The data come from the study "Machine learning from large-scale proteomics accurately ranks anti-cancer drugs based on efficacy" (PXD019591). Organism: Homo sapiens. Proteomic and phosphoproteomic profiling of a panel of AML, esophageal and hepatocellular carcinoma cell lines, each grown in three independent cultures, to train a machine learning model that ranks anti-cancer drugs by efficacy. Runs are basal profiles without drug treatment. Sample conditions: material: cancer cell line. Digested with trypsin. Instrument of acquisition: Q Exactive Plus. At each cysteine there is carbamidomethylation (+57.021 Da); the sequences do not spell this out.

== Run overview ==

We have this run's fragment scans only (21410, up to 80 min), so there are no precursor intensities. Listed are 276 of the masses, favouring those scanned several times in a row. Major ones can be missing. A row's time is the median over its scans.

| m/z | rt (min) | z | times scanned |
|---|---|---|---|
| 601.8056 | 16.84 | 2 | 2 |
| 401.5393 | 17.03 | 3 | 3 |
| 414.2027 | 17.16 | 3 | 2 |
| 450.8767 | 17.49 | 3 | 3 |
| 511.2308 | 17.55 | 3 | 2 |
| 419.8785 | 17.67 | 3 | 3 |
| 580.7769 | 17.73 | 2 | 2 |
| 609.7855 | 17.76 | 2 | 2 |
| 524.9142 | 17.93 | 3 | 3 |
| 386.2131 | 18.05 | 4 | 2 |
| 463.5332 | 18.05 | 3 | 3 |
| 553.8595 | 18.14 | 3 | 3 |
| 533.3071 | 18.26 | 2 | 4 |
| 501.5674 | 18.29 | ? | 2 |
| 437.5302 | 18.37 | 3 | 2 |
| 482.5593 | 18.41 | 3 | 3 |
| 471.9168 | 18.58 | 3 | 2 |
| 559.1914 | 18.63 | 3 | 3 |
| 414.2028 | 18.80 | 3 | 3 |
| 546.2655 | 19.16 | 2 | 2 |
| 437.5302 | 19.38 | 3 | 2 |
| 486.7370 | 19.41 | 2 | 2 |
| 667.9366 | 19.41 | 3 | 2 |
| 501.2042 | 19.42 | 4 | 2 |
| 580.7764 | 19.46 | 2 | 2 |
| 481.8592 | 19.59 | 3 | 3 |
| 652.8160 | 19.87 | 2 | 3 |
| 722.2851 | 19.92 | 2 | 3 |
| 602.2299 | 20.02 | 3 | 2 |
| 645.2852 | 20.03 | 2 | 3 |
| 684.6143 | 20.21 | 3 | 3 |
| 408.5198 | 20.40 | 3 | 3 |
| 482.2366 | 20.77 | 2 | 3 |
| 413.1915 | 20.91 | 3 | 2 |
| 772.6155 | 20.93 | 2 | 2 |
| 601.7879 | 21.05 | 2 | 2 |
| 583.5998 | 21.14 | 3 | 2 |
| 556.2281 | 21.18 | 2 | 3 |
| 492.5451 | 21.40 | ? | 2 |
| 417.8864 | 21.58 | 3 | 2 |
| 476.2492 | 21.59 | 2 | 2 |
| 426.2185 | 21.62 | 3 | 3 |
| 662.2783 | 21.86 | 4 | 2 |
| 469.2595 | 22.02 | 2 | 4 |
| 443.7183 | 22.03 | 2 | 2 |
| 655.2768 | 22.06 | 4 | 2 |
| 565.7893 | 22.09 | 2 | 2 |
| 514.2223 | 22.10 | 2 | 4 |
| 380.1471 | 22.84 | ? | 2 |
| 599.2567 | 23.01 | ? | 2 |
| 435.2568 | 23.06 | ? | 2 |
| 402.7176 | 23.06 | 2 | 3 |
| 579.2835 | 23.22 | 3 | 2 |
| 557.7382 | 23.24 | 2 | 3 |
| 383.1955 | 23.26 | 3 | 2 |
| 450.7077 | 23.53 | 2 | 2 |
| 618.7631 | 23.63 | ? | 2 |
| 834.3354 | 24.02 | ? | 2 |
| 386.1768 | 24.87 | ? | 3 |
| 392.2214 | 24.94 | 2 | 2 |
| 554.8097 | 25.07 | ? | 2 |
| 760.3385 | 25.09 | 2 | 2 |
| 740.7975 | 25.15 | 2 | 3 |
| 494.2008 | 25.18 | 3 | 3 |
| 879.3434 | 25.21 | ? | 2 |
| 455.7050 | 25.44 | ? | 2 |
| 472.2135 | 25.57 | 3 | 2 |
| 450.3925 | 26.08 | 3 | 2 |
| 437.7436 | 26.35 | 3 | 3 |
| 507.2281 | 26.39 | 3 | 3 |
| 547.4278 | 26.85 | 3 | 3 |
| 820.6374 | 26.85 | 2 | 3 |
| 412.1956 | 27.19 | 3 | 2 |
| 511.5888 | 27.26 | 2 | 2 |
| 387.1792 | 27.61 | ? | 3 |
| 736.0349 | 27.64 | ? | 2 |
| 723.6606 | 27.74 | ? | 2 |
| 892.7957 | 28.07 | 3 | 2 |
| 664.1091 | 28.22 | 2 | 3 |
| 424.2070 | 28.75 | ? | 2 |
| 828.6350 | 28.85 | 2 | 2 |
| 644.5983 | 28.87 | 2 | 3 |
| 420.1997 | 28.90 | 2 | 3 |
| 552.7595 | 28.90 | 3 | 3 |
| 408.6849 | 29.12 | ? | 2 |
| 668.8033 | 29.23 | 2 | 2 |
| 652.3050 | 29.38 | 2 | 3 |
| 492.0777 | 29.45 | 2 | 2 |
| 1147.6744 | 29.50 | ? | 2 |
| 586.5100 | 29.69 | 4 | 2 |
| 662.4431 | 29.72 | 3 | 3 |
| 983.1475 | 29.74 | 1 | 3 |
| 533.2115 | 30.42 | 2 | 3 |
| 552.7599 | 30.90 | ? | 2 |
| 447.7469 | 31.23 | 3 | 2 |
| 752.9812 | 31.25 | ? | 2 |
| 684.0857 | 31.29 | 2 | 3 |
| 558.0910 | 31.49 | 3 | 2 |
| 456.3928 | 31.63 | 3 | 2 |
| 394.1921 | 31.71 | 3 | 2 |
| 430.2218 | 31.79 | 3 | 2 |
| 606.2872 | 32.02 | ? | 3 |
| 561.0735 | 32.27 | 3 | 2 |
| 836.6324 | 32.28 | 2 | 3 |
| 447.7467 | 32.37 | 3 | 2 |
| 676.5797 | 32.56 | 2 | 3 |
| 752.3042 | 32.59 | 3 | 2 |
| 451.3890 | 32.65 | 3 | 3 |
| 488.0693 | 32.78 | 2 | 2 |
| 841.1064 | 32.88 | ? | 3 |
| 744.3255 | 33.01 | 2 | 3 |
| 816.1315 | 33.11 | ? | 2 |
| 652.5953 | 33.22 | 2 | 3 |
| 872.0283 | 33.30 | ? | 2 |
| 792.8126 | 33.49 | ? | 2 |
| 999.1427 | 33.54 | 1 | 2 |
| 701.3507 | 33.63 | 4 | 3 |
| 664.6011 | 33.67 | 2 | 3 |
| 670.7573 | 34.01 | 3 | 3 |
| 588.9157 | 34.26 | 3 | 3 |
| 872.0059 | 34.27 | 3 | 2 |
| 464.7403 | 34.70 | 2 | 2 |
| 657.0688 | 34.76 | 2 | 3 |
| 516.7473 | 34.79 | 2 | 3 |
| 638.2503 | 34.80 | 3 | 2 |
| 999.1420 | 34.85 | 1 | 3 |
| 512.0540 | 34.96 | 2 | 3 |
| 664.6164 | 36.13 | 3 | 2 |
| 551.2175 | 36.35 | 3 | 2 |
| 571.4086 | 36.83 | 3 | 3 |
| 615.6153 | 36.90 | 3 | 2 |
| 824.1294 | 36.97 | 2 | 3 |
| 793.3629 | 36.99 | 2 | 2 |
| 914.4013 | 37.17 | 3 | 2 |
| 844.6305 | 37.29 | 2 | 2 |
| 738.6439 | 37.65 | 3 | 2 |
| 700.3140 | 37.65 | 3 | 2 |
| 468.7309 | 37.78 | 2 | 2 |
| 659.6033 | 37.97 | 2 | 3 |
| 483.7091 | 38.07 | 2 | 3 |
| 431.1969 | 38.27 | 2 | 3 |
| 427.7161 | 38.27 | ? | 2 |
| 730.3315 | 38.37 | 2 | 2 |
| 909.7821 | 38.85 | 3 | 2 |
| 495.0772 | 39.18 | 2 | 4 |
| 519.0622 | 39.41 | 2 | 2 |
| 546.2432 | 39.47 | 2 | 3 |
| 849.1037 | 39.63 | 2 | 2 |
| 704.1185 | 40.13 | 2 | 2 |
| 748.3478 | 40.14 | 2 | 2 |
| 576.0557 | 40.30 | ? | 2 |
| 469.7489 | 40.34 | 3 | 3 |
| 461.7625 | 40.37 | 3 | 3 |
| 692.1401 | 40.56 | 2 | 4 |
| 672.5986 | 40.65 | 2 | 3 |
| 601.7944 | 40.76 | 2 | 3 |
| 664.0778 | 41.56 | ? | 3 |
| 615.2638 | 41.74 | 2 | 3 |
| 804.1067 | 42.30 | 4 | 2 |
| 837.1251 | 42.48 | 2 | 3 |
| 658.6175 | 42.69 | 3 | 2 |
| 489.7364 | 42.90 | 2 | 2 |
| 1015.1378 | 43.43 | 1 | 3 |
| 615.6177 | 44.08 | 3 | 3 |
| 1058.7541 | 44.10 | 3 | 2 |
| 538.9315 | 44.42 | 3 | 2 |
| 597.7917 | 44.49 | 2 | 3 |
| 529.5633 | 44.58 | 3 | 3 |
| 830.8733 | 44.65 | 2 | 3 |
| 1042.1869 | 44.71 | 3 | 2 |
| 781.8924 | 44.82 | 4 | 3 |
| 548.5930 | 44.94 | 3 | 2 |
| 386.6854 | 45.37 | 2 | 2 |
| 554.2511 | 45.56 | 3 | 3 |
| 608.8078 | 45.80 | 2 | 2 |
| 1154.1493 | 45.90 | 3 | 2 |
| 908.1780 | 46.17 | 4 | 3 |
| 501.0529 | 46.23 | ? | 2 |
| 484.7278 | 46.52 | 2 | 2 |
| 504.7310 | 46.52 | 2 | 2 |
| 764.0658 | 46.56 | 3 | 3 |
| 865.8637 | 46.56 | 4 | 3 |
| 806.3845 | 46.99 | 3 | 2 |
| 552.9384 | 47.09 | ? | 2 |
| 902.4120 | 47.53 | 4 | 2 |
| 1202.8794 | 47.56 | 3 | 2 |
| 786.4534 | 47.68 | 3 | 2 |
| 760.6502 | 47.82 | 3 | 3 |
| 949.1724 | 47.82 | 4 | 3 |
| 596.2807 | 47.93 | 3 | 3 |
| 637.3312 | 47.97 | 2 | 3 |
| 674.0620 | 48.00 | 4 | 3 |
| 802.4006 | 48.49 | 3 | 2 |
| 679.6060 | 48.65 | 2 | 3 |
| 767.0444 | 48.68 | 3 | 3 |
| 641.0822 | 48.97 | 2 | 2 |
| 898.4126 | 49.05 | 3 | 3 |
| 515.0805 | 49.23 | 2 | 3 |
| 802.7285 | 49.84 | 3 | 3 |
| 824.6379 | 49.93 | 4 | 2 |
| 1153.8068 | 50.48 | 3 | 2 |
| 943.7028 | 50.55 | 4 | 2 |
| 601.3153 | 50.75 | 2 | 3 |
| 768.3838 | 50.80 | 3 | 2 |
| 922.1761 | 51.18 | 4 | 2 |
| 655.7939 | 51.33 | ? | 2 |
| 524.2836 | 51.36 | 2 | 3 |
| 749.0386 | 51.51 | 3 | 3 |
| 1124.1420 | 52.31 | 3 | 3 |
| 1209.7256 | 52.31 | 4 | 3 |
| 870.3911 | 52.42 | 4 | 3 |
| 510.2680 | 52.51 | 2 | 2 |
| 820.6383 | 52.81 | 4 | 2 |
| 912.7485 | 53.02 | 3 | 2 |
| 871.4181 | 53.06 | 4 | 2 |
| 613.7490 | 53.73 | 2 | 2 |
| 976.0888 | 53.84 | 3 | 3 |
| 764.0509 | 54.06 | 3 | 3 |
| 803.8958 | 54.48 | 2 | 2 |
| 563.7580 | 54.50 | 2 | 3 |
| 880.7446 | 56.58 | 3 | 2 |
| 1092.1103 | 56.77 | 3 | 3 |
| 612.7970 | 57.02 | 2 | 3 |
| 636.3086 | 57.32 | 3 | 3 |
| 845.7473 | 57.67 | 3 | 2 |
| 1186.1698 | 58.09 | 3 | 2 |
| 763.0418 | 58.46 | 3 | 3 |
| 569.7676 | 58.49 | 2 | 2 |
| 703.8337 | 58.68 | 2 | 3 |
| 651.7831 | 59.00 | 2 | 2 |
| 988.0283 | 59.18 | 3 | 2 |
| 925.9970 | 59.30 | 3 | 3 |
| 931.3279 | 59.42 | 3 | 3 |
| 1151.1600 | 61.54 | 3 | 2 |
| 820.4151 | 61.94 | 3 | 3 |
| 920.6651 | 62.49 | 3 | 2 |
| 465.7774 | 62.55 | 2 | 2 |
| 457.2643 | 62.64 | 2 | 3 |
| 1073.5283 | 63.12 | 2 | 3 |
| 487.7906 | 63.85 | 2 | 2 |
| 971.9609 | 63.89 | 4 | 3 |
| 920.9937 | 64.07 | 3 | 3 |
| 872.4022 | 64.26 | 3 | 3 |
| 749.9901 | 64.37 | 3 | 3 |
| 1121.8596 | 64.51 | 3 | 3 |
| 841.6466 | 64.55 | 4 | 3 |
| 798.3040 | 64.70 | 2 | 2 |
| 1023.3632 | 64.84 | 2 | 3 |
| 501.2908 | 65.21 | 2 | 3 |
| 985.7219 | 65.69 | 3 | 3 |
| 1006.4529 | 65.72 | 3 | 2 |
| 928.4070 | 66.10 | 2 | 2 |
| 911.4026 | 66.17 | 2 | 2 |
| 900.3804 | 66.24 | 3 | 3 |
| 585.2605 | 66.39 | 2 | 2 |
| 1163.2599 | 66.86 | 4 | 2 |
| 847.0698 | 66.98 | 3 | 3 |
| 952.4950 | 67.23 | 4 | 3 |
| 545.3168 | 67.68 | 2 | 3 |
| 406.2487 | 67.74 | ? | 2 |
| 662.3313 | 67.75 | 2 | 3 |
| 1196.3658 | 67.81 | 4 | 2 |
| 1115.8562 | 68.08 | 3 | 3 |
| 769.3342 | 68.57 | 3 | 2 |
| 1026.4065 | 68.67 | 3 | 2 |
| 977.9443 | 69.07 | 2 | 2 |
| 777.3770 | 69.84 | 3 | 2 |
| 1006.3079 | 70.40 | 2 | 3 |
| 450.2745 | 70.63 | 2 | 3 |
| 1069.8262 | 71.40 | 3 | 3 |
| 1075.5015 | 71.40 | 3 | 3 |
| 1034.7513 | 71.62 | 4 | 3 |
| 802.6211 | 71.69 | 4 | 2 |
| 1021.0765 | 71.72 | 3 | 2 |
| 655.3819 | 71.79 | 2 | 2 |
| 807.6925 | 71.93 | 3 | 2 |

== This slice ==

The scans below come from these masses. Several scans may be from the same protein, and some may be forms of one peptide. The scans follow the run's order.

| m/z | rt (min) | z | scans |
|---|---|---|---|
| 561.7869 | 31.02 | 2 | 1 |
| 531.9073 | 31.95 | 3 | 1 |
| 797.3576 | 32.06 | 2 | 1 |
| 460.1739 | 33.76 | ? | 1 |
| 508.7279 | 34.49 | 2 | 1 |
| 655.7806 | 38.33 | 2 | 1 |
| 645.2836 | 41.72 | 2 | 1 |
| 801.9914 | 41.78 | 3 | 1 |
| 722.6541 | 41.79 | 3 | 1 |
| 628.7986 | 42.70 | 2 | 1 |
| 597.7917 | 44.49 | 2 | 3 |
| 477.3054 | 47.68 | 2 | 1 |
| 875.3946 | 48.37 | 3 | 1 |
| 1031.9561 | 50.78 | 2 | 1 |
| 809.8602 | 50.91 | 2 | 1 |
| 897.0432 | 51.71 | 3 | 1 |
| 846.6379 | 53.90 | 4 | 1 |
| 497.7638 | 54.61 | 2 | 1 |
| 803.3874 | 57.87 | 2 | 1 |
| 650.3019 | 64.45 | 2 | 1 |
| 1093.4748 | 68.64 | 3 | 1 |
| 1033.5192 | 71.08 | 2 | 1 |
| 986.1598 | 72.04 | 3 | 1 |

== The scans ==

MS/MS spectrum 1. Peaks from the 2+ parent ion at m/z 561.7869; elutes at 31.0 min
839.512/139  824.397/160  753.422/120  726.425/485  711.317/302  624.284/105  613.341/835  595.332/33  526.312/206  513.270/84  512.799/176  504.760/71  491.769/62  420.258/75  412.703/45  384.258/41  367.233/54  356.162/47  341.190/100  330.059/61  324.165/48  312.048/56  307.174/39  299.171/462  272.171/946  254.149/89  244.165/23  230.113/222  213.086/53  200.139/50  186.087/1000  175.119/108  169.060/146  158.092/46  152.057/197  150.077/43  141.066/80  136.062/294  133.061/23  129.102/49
Matches:
1) ANLLSGKS(ph)PR | 0.99
From: Treacle protein (TCOF1, Q13428)
Fragment assignments:
| m/z | ion |
|---|---|
| 158.09 | a2 |
| 169.06 | b2-NH3 |
| 175.12 | y1 |
| 186.09 | b2 |
| 272.17 | y2 |
| 299.17 | b3 |
| 307.17 | y6-H3PO4^2 |
| 341.19 | y3-H3PO4 |
| 356.16 | y6^2 |
| 412.70 | y7^2 |
| 420.26 | y8-H3PO4^2 |
| 512.80 | precursor-H3PO4^2 |
| 526.31 | y5-H3PO4 |
| 613.34 | y6-H3PO4 |
| 624.28 | y5 |
| 711.32 | y6 |
| 726.43 | y7-H3PO4 |
| 753.42 | b8-H3PO4 |
| 824.40 | y7 |
| 839.51 | y8-H3PO4 |

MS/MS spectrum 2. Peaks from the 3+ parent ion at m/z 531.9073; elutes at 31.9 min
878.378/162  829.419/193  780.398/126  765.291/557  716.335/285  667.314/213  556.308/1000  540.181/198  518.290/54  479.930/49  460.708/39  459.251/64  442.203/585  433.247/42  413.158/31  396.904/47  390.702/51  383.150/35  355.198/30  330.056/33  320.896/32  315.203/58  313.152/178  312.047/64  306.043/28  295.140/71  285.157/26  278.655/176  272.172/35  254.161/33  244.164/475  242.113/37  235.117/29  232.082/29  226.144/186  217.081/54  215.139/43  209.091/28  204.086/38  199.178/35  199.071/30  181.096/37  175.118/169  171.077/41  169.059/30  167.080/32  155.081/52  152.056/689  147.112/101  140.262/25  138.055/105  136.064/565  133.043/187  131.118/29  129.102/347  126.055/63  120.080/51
Matches:
1) RSS(ph)EPQLCPGSAPK | 0.50
2) RS(ph)SEPQLCPGSAPK | 0.45
The site of the modification is ambiguous.
From: SH2 domain-containing protein 3C (SH2D3C, Q8N5H7)
Fragment assignments for the leading candidate:
| m/z | ion |
|---|---|
| 129.10 | y1-H2O |
| 133.04 | immonium C(cam) |
| 147.11 | y1 |
| 155.08 | internal-PG |
| 242.11 | internal-PGS |
| 244.16 | y2 |
| 278.66 | y6^2 |
| 313.15 | internal-PGSA |
| 315.20 | y3 |
| 383.15 | b6^2 |
| 390.70 | b7-H3PO4^2 |
| 442.20 | b4-H3PO4 |
| 459.25 | y5 |
| 540.18 | b4 |
| 556.31 | y6 |
| 667.31 | b6-H3PO4 |
| 716.34 | y7 |
| 765.29 | b6 |
| 780.40 | b7-H3PO4 |
| 829.42 | y8 |
| 878.38 | b7 |

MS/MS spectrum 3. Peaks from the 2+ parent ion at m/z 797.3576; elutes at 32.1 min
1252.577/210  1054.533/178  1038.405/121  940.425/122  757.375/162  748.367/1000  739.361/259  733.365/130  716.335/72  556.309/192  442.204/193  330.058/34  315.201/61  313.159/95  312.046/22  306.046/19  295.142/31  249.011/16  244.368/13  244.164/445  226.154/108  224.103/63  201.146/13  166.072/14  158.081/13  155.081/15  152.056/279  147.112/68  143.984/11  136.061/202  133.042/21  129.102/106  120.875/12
Matches:
1) RS(ph)SEPQLCPGSAPK | 0.85
2) RSS(ph)EPQLCPGSAPK | 0.10
The site of the modification is ambiguous.
From: SH2 domain-containing protein 3C (SH2D3C, Q8N5H7)
Fragment assignments for the leading candidate:
| m/z | ion |
|---|---|
| 129.10 | y1-H2O |
| 133.04 | immonium C(cam) |
| 147.11 | y1 |
| 155.08 | internal-PG |
| 226.15 | y2-H2O |
| 244.16 | y2 |
| 313.16 | b3-H3PO4 |
| 315.20 | y3 |
| 442.20 | b4-H3PO4 |
| 556.31 | y6 |
| 716.34 | y7 |
| 748.37 | precursor-H3PO4^2 |
| 940.43 | b8-H3PO4 |
| 1038.41 | b8 |
| 1054.53 | y10 |
| 1252.58 | b12-H3PO4 |

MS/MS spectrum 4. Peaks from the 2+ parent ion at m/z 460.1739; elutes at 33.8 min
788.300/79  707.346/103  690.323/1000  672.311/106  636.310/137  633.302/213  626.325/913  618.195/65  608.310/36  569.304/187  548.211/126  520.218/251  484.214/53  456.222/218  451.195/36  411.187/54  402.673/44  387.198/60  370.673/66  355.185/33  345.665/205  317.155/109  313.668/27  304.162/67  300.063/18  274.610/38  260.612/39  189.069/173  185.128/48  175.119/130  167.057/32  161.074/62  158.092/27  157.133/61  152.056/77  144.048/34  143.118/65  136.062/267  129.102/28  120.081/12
Matches:
1) MGLS(ph)M(ox)ER | 0.99
From: Heterogeneous nuclear ribonucleoprotein M (HNRNPM, P52272)
Fragment assignments:
| m/z | ion |
|---|---|
| 158.09 | y1-NH3 |
| 161.07 | a2 |
| 175.12 | y1 |
| 189.07 | b2 |
| 260.61 | y4-H3PO4^2 |
| 304.16 | y2 |
| 317.16 | y5-H3PO4^2 |
| 345.67 | y6-H3PO4^2 |
| 387.20 | y3-CH4SO |
| 411.19 | precursor-H3PO4^2 |
| 451.20 | y3 |
| 520.22 | y4-H3PO4 |
| 618.20 | y4 |
| 633.30 | y5-H3PO4 |
| 690.32 | y6-H3PO4 |
| 788.30 | y6 |

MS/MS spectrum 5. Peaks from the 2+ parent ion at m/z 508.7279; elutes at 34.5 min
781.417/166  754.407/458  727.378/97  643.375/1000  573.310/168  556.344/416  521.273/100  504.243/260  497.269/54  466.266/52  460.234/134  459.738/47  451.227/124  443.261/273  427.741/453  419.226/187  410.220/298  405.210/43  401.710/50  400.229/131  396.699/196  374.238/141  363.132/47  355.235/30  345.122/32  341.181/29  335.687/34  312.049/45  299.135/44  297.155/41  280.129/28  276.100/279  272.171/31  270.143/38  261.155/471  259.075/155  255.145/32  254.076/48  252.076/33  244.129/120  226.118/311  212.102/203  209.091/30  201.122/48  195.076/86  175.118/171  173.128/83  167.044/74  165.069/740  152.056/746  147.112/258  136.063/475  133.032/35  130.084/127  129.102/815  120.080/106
Matches:
1) M(ox)QSLS(ph)LNK | 0.99
From: 28 kDa heat- and acid-stable phosphoprotein (PDAP1, Q13442)
Fragment assignments:
| m/z | ion |
|---|---|
| 129.10 | y1-H2O |
| 130.08 | y1-NH3 |
| 147.11 | y1 |
| 212.10 | b2-CH4SO |
| 244.13 | y2-NH3 |
| 259.08 | b2-NH3 |
| 261.16 | y2 |
| 276.10 | b2 |
| 299.14 | b3-CH4SO |
| 345.12 | b3-H2O |
| 363.13 | b3 |
| 374.24 | y3 |
| 443.26 | y4-H3PO4 |
| 459.74 | precursor-H3PO4^2 |
| 556.34 | y5-H3PO4 |
| 643.38 | y6-H3PO4 |

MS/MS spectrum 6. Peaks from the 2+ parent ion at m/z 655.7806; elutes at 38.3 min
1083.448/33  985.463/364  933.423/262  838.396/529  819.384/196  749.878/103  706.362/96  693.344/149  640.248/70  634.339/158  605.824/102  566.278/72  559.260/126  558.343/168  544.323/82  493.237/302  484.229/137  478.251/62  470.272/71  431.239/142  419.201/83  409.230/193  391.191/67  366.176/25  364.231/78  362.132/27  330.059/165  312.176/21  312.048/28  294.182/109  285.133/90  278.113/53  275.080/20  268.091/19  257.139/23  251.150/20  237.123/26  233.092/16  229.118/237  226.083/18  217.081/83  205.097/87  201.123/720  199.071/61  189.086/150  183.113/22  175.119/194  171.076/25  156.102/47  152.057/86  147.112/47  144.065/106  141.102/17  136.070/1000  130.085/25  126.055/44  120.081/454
Matches: no confident match

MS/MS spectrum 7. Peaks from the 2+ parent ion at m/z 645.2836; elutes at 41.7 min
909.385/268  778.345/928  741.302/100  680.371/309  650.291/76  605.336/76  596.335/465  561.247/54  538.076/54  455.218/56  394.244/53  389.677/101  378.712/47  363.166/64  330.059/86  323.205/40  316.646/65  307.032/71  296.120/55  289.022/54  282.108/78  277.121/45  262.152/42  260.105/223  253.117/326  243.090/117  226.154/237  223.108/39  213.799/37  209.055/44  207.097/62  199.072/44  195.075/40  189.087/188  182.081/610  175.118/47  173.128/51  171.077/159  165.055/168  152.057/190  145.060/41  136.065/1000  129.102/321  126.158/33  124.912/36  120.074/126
Matches:
1) KPS(ph)VSAQMQAY | 0.80
2) KPSVS(ph)AQMQAY | 0.20
The site of the modification is ambiguous.
From: Tensin-3 (TNS3, Q68CZ2)
Fragment assignments for the leading candidate:
| m/z | ion |
|---|---|
| 182.08 | y1 |
| 226.15 | b2 |
| 253.12 | y2 |
| 260.11 | internal-QM |
| 316.65 | b6-H2O^2 |
| 363.17 | y3-H2O |
| 389.68 | b7^2 |
| 394.24 | b4-H3PO4 |
| 561.25 | b5-H2O |
| 650.29 | b6 |
| 680.37 | b7-H3PO4 |
| 778.35 | b7 |
| 909.39 | b8 |

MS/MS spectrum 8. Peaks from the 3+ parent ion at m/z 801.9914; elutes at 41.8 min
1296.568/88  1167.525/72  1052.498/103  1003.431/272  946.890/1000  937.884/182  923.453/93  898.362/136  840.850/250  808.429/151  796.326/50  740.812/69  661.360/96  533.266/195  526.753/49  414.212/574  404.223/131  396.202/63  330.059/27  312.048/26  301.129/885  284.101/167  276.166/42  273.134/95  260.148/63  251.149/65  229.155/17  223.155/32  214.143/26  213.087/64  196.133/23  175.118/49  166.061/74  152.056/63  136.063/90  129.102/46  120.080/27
Matches:
1) YHLPDAES(ph)DEDEDFKEQTR | 0.99
From: Septin-2 (SEPTIN2, Q15019)
Fragment assignments:
| m/z | ion |
|---|---|
| 120.08 | immonium F |
| 175.12 | y1 |
| 213.09 | internal-PD |
| 223.16 | internal-HL-CO |
| 251.15 | internal-HL |
| 273.13 | a2 |
| 276.17 | y2 |
| 301.13 | b2 |
| 396.20 | b3-H2O |
| 404.22 | y3 |
| 414.21 | b3 |
| 526.75 | y8^2 |
| 533.27 | y4 |
| 661.36 | y5 |
| 740.81 | y12-H3PO4^2 |
| 808.43 | y6 |
| 840.85 | y14-H3PO4^2 |
| 898.36 | y15-H3PO4^2 |
| 923.45 | y7 |
| 946.89 | y16-H3PO4^2 |
| 1003.43 | y17-H3PO4^2 |
| 1052.50 | y8 |
| 1167.53 | y9 |
| 1296.57 | y10 |

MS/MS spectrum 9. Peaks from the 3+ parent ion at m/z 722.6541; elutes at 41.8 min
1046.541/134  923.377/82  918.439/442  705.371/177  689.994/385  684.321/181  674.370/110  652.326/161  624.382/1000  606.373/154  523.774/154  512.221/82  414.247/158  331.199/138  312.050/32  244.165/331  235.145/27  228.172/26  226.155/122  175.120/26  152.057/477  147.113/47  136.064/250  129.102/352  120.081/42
Matches:
1) GGSGS(ph)HNWGTVKDELTESPK | 0.40
2) GGS(ph)GSHNWGTVKDELTESPK | 0.35
3) GGSGSHNWGT(ph)VKDELTESPK | 0.10
The site of the modification is ambiguous.
From: SERPINE1 mRNA-binding protein 1 (SERBP1, Q8NC51)
Fragment assignments for the leading candidate:
| m/z | ion |
|---|---|
| 129.10 | y1-H2O |
| 147.11 | y1 |
| 226.16 | y2-H2O |
| 244.17 | y2 |
| 331.20 | y3 |
| 523.77 | y9^2 |
| 674.37 | y6 |
| 689.99 | precursor-H3PO4^3 |
| 918.44 | y8 |
| 923.38 | b10-H3PO4 |
| 1046.54 | y9 |

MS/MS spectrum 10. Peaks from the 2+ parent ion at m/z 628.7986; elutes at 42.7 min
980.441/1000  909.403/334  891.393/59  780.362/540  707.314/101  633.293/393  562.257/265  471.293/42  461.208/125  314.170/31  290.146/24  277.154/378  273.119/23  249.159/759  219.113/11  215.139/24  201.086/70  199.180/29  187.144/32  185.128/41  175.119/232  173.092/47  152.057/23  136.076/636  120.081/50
Matches:
1) YLAEFATGNDR | 0.99
From: 14-3-3 protein epsilon (YWHAE, P62258)
Fragment assignments:
| m/z | ion |
|---|---|
| 120.08 | immonium F |
| 136.08 | immonium Y |
| 173.09 | internal-AT |
| 175.12 | y1 |
| 185.13 | internal-LA |
| 201.09 | internal-AE |
| 219.11 | internal-FA |
| 249.16 | a2 |
| 273.12 | y2-NH3 |
| 277.15 | b2 |
| 290.15 | y2 |
| 314.17 | internal-LAE |
| 461.21 | y4 |
| 562.26 | y5 |
| 633.29 | y6 |
| 780.36 | y7 |
| 891.39 | y8-H2O |
| 909.40 | y8 |
| 980.44 | y9 |

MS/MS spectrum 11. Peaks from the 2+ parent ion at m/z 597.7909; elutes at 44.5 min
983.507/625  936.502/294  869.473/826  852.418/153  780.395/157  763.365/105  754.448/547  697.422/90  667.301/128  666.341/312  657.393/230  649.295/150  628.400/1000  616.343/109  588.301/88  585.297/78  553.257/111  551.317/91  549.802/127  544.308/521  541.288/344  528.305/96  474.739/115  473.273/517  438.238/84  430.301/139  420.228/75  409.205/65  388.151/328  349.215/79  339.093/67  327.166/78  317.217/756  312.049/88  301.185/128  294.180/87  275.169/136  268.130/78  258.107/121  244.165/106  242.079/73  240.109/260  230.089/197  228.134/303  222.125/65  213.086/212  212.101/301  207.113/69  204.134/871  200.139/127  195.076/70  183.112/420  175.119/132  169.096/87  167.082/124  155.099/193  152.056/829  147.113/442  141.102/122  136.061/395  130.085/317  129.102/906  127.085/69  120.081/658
Matches:
1) INT(ph)ELVGSPGK | 0.99
From: Myomegalin (PDE4DIP, Q5VU43)
Fragment assignments:
| m/z | ion |
|---|---|
| 129.10 | y1-H2O |
| 130.09 | y1-NH3 |
| 147.11 | y1 |
| 200.14 | a2 |
| 204.13 | y2 |
| 228.13 | b2 |
| 301.19 | y3 |
| 544.31 | y6 |
| 657.39 | y7 |
| 869.47 | y9-H3PO4 |
| 983.51 | y10-H3PO4 |

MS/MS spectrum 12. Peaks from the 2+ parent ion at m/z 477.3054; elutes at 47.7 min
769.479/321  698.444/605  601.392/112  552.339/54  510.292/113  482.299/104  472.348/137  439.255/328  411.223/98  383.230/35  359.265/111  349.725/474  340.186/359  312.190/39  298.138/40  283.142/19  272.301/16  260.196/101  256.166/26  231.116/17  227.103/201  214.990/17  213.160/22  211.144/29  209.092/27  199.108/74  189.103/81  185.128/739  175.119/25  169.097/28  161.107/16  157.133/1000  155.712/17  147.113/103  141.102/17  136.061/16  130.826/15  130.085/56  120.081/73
Matches:
1) ALAPEIVIK | 0.99
From: Anaphase-promoting complex subunit 4 (ANAPC4, Q9UJX5)
Fragment assignments:
| m/z | ion |
|---|---|
| 130.09 | y1-NH3 |
| 141.10 | internal-AP-CO |
| 147.11 | y1 |
| 157.13 | a2 |
| 169.10 | internal-AP |
| 185.13 | b2 |
| 199.11 | internal-PE-CO |
| 209.09 | internal-PE-H2O |
| 213.16 | internal-IV |
| 227.10 | internal-PE |
| 256.17 | b3 |
| 260.20 | y2 |
| 298.14 | internal-APE |
| 340.19 | internal-PEI |
| 349.73 | y6^2 |
| 359.27 | y3 |
| 411.22 | internal-LAPE |
| 439.26 | internal-PEIV |
| 472.35 | y4 |
| 552.34 | internal-PEIVI |
| 601.39 | y5 |
| 698.44 | y6 |
| 769.48 | y7 |

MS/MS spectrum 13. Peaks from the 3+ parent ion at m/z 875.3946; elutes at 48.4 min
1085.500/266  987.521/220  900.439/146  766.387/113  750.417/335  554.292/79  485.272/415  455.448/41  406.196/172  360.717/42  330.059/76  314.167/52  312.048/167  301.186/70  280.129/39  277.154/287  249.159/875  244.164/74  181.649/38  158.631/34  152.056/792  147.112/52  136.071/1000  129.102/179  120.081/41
Matches:
1) YLEASYGLGQGSSKPAS(ph)PVS(ph)PSGPK | 0.85
From: SH2 domain-containing protein 3C (SH2D3C, Q8N5H7)
Fragment assignments:
| m/z | ion |
|---|---|
| 129.10 | y1-H2O |
| 147.11 | y1 |
| 244.16 | y2 |
| 249.16 | a2 |
| 277.15 | b2 |
| 301.19 | y3 |
| 314.17 | internal-LEA |
| 406.20 | b3 |
| 485.27 | y5 |
| 554.29 | y6-H3PO4 |
| 750.42 | y8-H3PO4 |
| 900.44 | y19-H3PO4^2 |
| 1085.50 | y11-H3PO4 |

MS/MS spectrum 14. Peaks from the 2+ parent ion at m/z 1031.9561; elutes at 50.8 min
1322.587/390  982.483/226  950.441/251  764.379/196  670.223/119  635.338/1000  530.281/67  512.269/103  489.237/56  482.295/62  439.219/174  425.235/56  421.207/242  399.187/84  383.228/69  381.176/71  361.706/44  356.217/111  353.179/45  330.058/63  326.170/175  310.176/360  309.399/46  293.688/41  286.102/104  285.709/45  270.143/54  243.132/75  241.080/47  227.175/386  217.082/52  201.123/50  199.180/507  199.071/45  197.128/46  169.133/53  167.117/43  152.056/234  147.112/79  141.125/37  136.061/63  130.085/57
Matches:
1) LLESSLSS(ph)SEGEEPVEYK | 0.40
2) LLESSLSSS(ph)EGEEPVEYK | 0.35
3) LLESSLS(ph)SSEGEEPVEYK | 0.25
The site of the modification is ambiguous.
From: Integrin alpha-5 (ITGA5, P08648)
Fragment assignments for the leading candidate:
| m/z | ion |
|---|---|
| 130.09 | y1-NH3 |
| 147.11 | y1 |
| 169.13 | internal-PV-CO |
| 197.13 | internal-PV |
| 199.07 | internal-ES-H2O |
| 199.18 | a2 |
| 201.12 | internal-SL |
| 217.08 | internal-ES |
| 227.18 | b2 |
| 243.13 | internal-LE |
| 310.18 | y2 |
| 326.17 | internal-EPV |
| 356.22 | b3 |
| 421.21 | y3-H2O |
| 425.24 | b4-H2O |
| 439.22 | y3 |
| 489.24 | internal-PVEY |
| 512.27 | b5-H2O |
| 530.28 | b5 |
| 635.34 | y5 |
| 764.38 | y6 |
| 950.44 | y8 |

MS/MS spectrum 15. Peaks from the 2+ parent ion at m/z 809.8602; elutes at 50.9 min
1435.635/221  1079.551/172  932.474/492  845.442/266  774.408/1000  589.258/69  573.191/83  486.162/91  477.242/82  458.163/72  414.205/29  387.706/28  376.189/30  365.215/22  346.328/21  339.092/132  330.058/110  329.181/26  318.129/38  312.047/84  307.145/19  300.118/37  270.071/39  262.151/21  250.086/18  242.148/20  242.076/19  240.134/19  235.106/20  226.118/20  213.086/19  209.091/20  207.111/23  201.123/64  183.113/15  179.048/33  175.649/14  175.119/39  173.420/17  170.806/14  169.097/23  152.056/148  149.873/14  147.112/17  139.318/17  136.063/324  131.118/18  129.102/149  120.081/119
Matches:
1) LSN(deam)GS(ph)FSAPSLTNSR | 0.90
From: Serine/threonine-protein kinase D3 (PRKD3, O94806)
Fragment assignments:
| m/z | ion |
|---|---|
| 120.08 | immonium F |
| 169.10 | internal-AP |
| 175.12 | y1 |
| 183.11 | b2-H2O |
| 201.12 | b2 |
| 207.11 | internal-FS-CO |
| 235.11 | internal-FS |
| 262.15 | y2 |
| 329.18 | internal-LTN |
| 376.19 | y3 |
| 387.71 | y7^2 |
| 477.24 | y4 |
| 589.26 | b6-H3PO4 |
| 774.41 | y7 |
| 845.44 | y8 |
| 932.47 | y9 |
| 1079.55 | y10 |

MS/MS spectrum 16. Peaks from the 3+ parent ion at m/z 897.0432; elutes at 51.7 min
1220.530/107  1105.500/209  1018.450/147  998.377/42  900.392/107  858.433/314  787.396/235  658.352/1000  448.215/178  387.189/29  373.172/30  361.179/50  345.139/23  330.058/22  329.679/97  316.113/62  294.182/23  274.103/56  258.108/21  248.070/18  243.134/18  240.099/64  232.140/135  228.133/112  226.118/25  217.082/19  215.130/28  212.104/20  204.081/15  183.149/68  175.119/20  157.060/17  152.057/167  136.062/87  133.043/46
Matches:
1) VSGEIS(ph)DTELEQTDSCAEPLSEGR | 0.70
2) VSGEISDT(ph)ELEQTDSCAEPLSEGR | 0.20
The site of the modification is ambiguous.
From: Poly(A)-specific ribonuclease PARN (PARN, O95453)
Fragment assignments for the leading candidate:
| m/z | ion |
|---|---|
| 133.04 | immonium C(cam) |
| 175.12 | y1 |
| 217.08 | internal-DT |
| 226.12 | b3-H2O |
| 232.14 | y2 |
| 240.10 | internal-EQ-H2O |
| 243.13 | internal-EI |
| 248.07 | internal-SC |
| 258.11 | internal-EQ |
| 274.10 | internal-SGE |
| 329.68 | y6^2 |
| 345.14 | internal-QTD |
| 361.18 | y3 |
| 373.17 | b4 |
| 387.19 | internal-SGEI |
| 448.22 | y4 |
| 658.35 | y6 |
| 787.40 | y7 |
| 858.43 | y8 |
| 900.39 | b9-H3PO4 |
| 998.38 | b9 |
| 1018.45 | y9 |
| 1105.50 | y10 |
| 1220.53 | y11 |

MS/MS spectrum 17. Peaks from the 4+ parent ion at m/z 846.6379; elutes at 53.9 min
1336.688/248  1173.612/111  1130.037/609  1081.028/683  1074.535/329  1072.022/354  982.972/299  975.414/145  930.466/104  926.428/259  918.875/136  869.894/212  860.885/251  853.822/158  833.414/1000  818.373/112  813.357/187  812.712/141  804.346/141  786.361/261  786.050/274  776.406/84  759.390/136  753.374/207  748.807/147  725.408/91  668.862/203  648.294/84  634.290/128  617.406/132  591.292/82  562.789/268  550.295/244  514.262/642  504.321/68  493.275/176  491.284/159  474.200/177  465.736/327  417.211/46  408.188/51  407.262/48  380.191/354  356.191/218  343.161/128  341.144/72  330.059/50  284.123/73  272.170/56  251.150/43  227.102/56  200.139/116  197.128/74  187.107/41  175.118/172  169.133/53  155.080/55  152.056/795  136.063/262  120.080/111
Matches:
1) LEHLGPGEPPPVLLLQDDRHS(ph)TSS(ph)SEQER | 0.30
2) LEHLGPGEPPPVLLLQDDRHS(ph)TS(ph)SSEQER | 0.25
3) LEHLGPGEPPPVLLLQDDRHST(ph)SS(ph)SEQER | 0.15
4) LEHLGPGEPPPVLLLQDDRHST(ph)S(ph)SSEQER | 0.10
The site of the modification is ambiguous.
From: Tyrosine-protein kinase Fes/Fps (FES, P07332)
Fragment assignments for the leading candidate:
| m/z | ion |
|---|---|
| 175.12 | y1 |
| 284.12 | internal-PGE |
| 341.14 | internal-GPGE |
| 380.19 | b3 |
| 407.26 | internal-PPVL |
| 417.21 | b8^2 |
| 465.74 | b9^2 |
| 493.28 | b4 |
| 514.26 | b10^2 |
| 550.30 | b5 |
| 562.79 | b11^2 |
| 648.29 | y5 |
| 668.86 | b13^2 |
| 725.41 | b14^2 |
| 804.35 | y7-H3PO4 |
| 833.41 | b8 |
| 918.88 | y15-H3PO4^2 |
| 930.47 | b9 |
| 975.41 | y16-H3PO4^2 |

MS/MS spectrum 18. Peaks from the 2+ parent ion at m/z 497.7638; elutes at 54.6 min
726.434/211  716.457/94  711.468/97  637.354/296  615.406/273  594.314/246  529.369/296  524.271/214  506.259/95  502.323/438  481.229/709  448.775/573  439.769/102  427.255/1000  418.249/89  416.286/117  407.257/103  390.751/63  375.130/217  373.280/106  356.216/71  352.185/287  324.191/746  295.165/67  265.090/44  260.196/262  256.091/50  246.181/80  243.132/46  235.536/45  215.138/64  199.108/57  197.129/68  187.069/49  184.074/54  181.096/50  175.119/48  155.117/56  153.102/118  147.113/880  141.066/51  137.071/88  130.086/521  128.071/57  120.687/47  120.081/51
Matches:
1) T(ph)PTLEILK | 0.99
From: Tyrosine-protein kinase Fes/Fps (FES, P07332)
Fragment assignments:
| m/z | ion |
|---|---|
| 130.09 | y1-NH3 |
| 147.11 | y1 |
| 181.10 | b2-H3PO4 |
| 197.13 | internal-TL-H2O |
| 199.11 | internal-PT |
| 215.14 | internal-TL |
| 243.13 | internal-LE |
| 260.20 | y2 |
| 356.22 | internal-LEI |
| 373.28 | y3 |
| 407.26 | y7^2 |
| 448.78 | precursor-H3PO4^2 |
| 502.32 | y4 |
| 524.27 | b5-H3PO4 |
| 615.41 | y5 |
| 637.35 | b6-H3PO4 |
| 716.46 | y6 |

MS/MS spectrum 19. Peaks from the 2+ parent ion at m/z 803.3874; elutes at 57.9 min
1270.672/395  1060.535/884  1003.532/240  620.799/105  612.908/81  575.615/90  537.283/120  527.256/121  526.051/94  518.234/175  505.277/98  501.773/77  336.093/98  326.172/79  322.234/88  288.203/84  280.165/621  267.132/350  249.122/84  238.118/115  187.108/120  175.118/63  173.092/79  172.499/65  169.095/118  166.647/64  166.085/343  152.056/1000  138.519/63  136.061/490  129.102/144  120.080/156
Matches:
1) APS(ph)PLGPTRDPVATF | 0.90
From: Fanconi anemia core complex-associated protein 100 (FAAP100, Q0VG06)
Fragment assignments:
| m/z | ion |
|---|---|
| 120.08 | immonium F |
| 166.09 | y1 |
| 169.10 | b2 |
| 173.09 | internal-AT |
| 238.12 | b3-H3PO4 |
| 249.12 | y2-H2O |
| 267.13 | y2 |
| 336.09 | b3 |
| 505.28 | b6-H3PO4 |
| 1060.54 | y10 |
| 1270.67 | y12 |

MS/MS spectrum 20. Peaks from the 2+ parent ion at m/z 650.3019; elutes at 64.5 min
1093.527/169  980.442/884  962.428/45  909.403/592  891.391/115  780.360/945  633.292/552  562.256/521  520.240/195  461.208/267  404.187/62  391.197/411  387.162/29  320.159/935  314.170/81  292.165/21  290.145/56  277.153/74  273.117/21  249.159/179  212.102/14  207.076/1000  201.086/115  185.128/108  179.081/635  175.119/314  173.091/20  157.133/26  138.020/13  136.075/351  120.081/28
Compared with scan 10, this peptide measures about 43.01 Da heavier. Recurring here: that scan's y1, y2, y4, y5, y6, y7, y8 and y9. Shifted by that mass: scan 10's b2 to 320.16.
Matches:
1) (carb)-YLAEFATGNDR | 0.90
From: 14-3-3 protein epsilon (YWHAE, P62258)
Fragment assignments:
| m/z | ion |
|---|---|
| 120.08 | immonium F |
| 136.08 | immonium Y |
| 157.13 | internal-LA-CO |
| 173.09 | internal-AT |
| 175.12 | y1 |
| 179.08 | a1 |
| 185.13 | internal-LA |
| 201.09 | internal-AE |
| 207.08 | b1 |
| 273.12 | y2-NH3 |
| 290.15 | y2 |
| 292.17 | a2 |
| 314.17 | internal-LAE |
| 320.16 | b2 |
| 387.16 | y3-NH3 |
| 391.20 | b3 |
| 404.19 | y3 |
| 461.21 | y4 |
| 520.24 | b4 |
| 562.26 | y5 |
| 633.29 | y6 |
| 780.36 | y7 |
| 891.39 | y8-H2O |
| 909.40 | y8 |
| 962.43 | y9-H2O |
| 980.44 | y9 |
| 1093.53 | y10 |

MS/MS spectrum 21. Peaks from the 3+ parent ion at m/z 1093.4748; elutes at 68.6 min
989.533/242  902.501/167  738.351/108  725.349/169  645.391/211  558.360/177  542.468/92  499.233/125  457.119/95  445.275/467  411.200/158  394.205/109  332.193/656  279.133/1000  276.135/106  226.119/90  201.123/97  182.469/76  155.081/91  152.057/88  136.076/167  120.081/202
Matches:
1) FAGYVTSIAATELEDDDDDYSS(ph)STSLLGQK | 0.30
2) FAGYVTSIAATELEDDDDDYSSS(ph)TSLLGQK | 0.20
The site of the modification is ambiguous.
From: Splicing factor 3B subunit 1 (SF3B1, O75533), if the peptide is right
Fragment assignments for the leading candidate:
| m/z | ion |
|---|---|
| 120.08 | immonium F |
| 136.08 | immonium Y |
| 201.12 | internal-VT |
| 276.14 | b3 |
| 332.19 | y3 |
| 445.28 | y4 |
| 558.36 | y5 |
| 645.39 | y6 |
| 902.50 | y9-H3PO4 |
| 989.53 | y10-H3PO4 |

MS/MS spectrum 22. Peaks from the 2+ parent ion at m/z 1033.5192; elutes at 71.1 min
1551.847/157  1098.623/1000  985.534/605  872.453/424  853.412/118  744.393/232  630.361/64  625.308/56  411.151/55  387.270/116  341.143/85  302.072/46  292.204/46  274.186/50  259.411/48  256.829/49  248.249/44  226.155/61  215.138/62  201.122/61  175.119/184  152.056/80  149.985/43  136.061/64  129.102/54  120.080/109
Matches:
1) LSFS(ph)PENILIQNQDIVR | 0.95
From: Little elongation complex subunit 1 (ICE1, Q9Y2F5)
Fragment assignments:
| m/z | ion |
|---|---|
| 120.08 | immonium F |
| 175.12 | y1 |
| 201.12 | b2 |
| 274.19 | y2 |
| 341.14 | internal-PEN |
| 387.27 | y3 |
| 630.36 | y5 |
| 744.39 | y6 |
| 872.45 | y7 |
| 985.53 | y8 |
| 1098.62 | y9 |
| 1551.85 | y13 |

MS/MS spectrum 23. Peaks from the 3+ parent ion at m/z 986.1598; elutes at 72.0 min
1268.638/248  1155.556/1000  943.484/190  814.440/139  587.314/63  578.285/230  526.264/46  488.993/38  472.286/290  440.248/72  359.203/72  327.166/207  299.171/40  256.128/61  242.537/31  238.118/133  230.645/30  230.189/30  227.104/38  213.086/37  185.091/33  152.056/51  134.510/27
Matches:
1) SAS(ph)LGQLNEVGLPSAAILPDEGAVDLPSR | 0.40
2) S(ph)ASLGQLNEVGLPSAAILPDEGAVDLPSR | 0.30
3) SASLGQLNEVGLPS(ph)AAILPDEGAVDLPSR | 0.15
The site of the modification is ambiguous.
From: Roquin-1 (RC3H1, Q5TC82)
Fragment assignments for the leading candidate:
| m/z | ion |
|---|---|
| 185.09 | internal-PS |
| 213.09 | internal-PD |
| 238.12 | internal-PSA-H2O |
| 256.13 | internal-PSA |
| 299.17 | internal-LGQ |
| 327.17 | internal-PSAA |
| 359.20 | y3 |
| 440.25 | internal-PSAAI |
| 472.29 | y4 |
| 526.26 | b6-H3PO4 |
| 578.29 | y11^2 |
| 587.31 | y5 |
| 814.44 | y8 |
| 943.48 | y9 |
| 1155.56 | y11 |
| 1268.64 | y12 |

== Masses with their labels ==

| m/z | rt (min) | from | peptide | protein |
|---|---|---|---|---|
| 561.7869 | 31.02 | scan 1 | ANLLSGKS(ph)PR | TCOF1 |
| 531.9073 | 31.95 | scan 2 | RSS(ph)EPQLCPGSAPK (site uncertain) | SH2D3C |
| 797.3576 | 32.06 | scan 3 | RS(ph)SEPQLCPGSAPK (site uncertain) | SH2D3C |
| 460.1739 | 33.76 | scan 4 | MGLS(ph)M(ox)ER | HNRNPM |
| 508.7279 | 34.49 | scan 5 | M(ox)QSLS(ph)LNK | PDAP1 |
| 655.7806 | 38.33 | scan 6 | not assigned | - |
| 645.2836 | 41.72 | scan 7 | KPS(ph)VSAQMQAY (site uncertain) | TNS3 |
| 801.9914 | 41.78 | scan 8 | YHLPDAES(ph)DEDEDFKEQTR | SEPTIN2 |
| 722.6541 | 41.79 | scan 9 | GGSGS(ph)HNWGTVKDELTESPK (site uncertain) | SERBP1 |
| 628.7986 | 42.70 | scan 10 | YLAEFATGNDR | YWHAE |
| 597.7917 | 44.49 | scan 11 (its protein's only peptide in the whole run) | INT(ph)ELVGSPGK | PDE4DIP (rests on one peptide) |
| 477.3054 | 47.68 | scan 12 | ALAPEIVIK | ANAPC4 |
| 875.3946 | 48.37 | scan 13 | YLEASYGLGQGSSKPAS(ph)PVS(ph)PSGPK | SH2D3C |
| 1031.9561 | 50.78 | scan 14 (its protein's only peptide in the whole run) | LLESSLSS(ph)SEGEEPVEYK (site uncertain) | ITGA5 (rests on one peptide) |
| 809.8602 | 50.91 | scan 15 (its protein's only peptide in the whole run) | LSN(deam)GS(ph)FSAPSLTNSR | PRKD3 (rests on one peptide) |
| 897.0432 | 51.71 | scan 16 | VSGEIS(ph)DTELEQTDSCAEPLSEGR (site uncertain) | PARN |
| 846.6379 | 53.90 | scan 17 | LEHLGPGEPPPVLLLQDDRHS(ph)TSS(ph)SEQER (site uncertain) | FES |
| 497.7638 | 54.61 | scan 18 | T(ph)PTLEILK | FES |
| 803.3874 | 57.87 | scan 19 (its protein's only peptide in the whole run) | APS(ph)PLGPTRDPVATF | FAAP100 (rests on one peptide) |
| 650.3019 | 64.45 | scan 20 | (carb)-YLAEFATGNDR | YWHAE |
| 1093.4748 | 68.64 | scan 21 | FAGYVTSIAATELEDDDDDYSS(ph)STSLLGQK (only a guess) | SF3B1, if the peptide is right |
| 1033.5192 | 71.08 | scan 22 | LSFS(ph)PENILIQNQDIVR | ICE1 |
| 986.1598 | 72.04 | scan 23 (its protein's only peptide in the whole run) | SAS(ph)LGQLNEVGLPSAAILPDEGAVDLPSR (site uncertain) | RC3H1 (rests on one peptide) |

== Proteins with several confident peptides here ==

- Scans 2, 3 and 13: 2 peptides of SH2 domain-containing protein 3C (SH2D3C, Q8N5H7). These scans cover residues 327-351 and 445-458 of its 860 residues.
- Scans 17 and 18: 2 peptides of Tyrosine-protein kinase Fes/Fps (FES, P07332). These scans cover residues 388-416 and 421-428 of its 822 residues.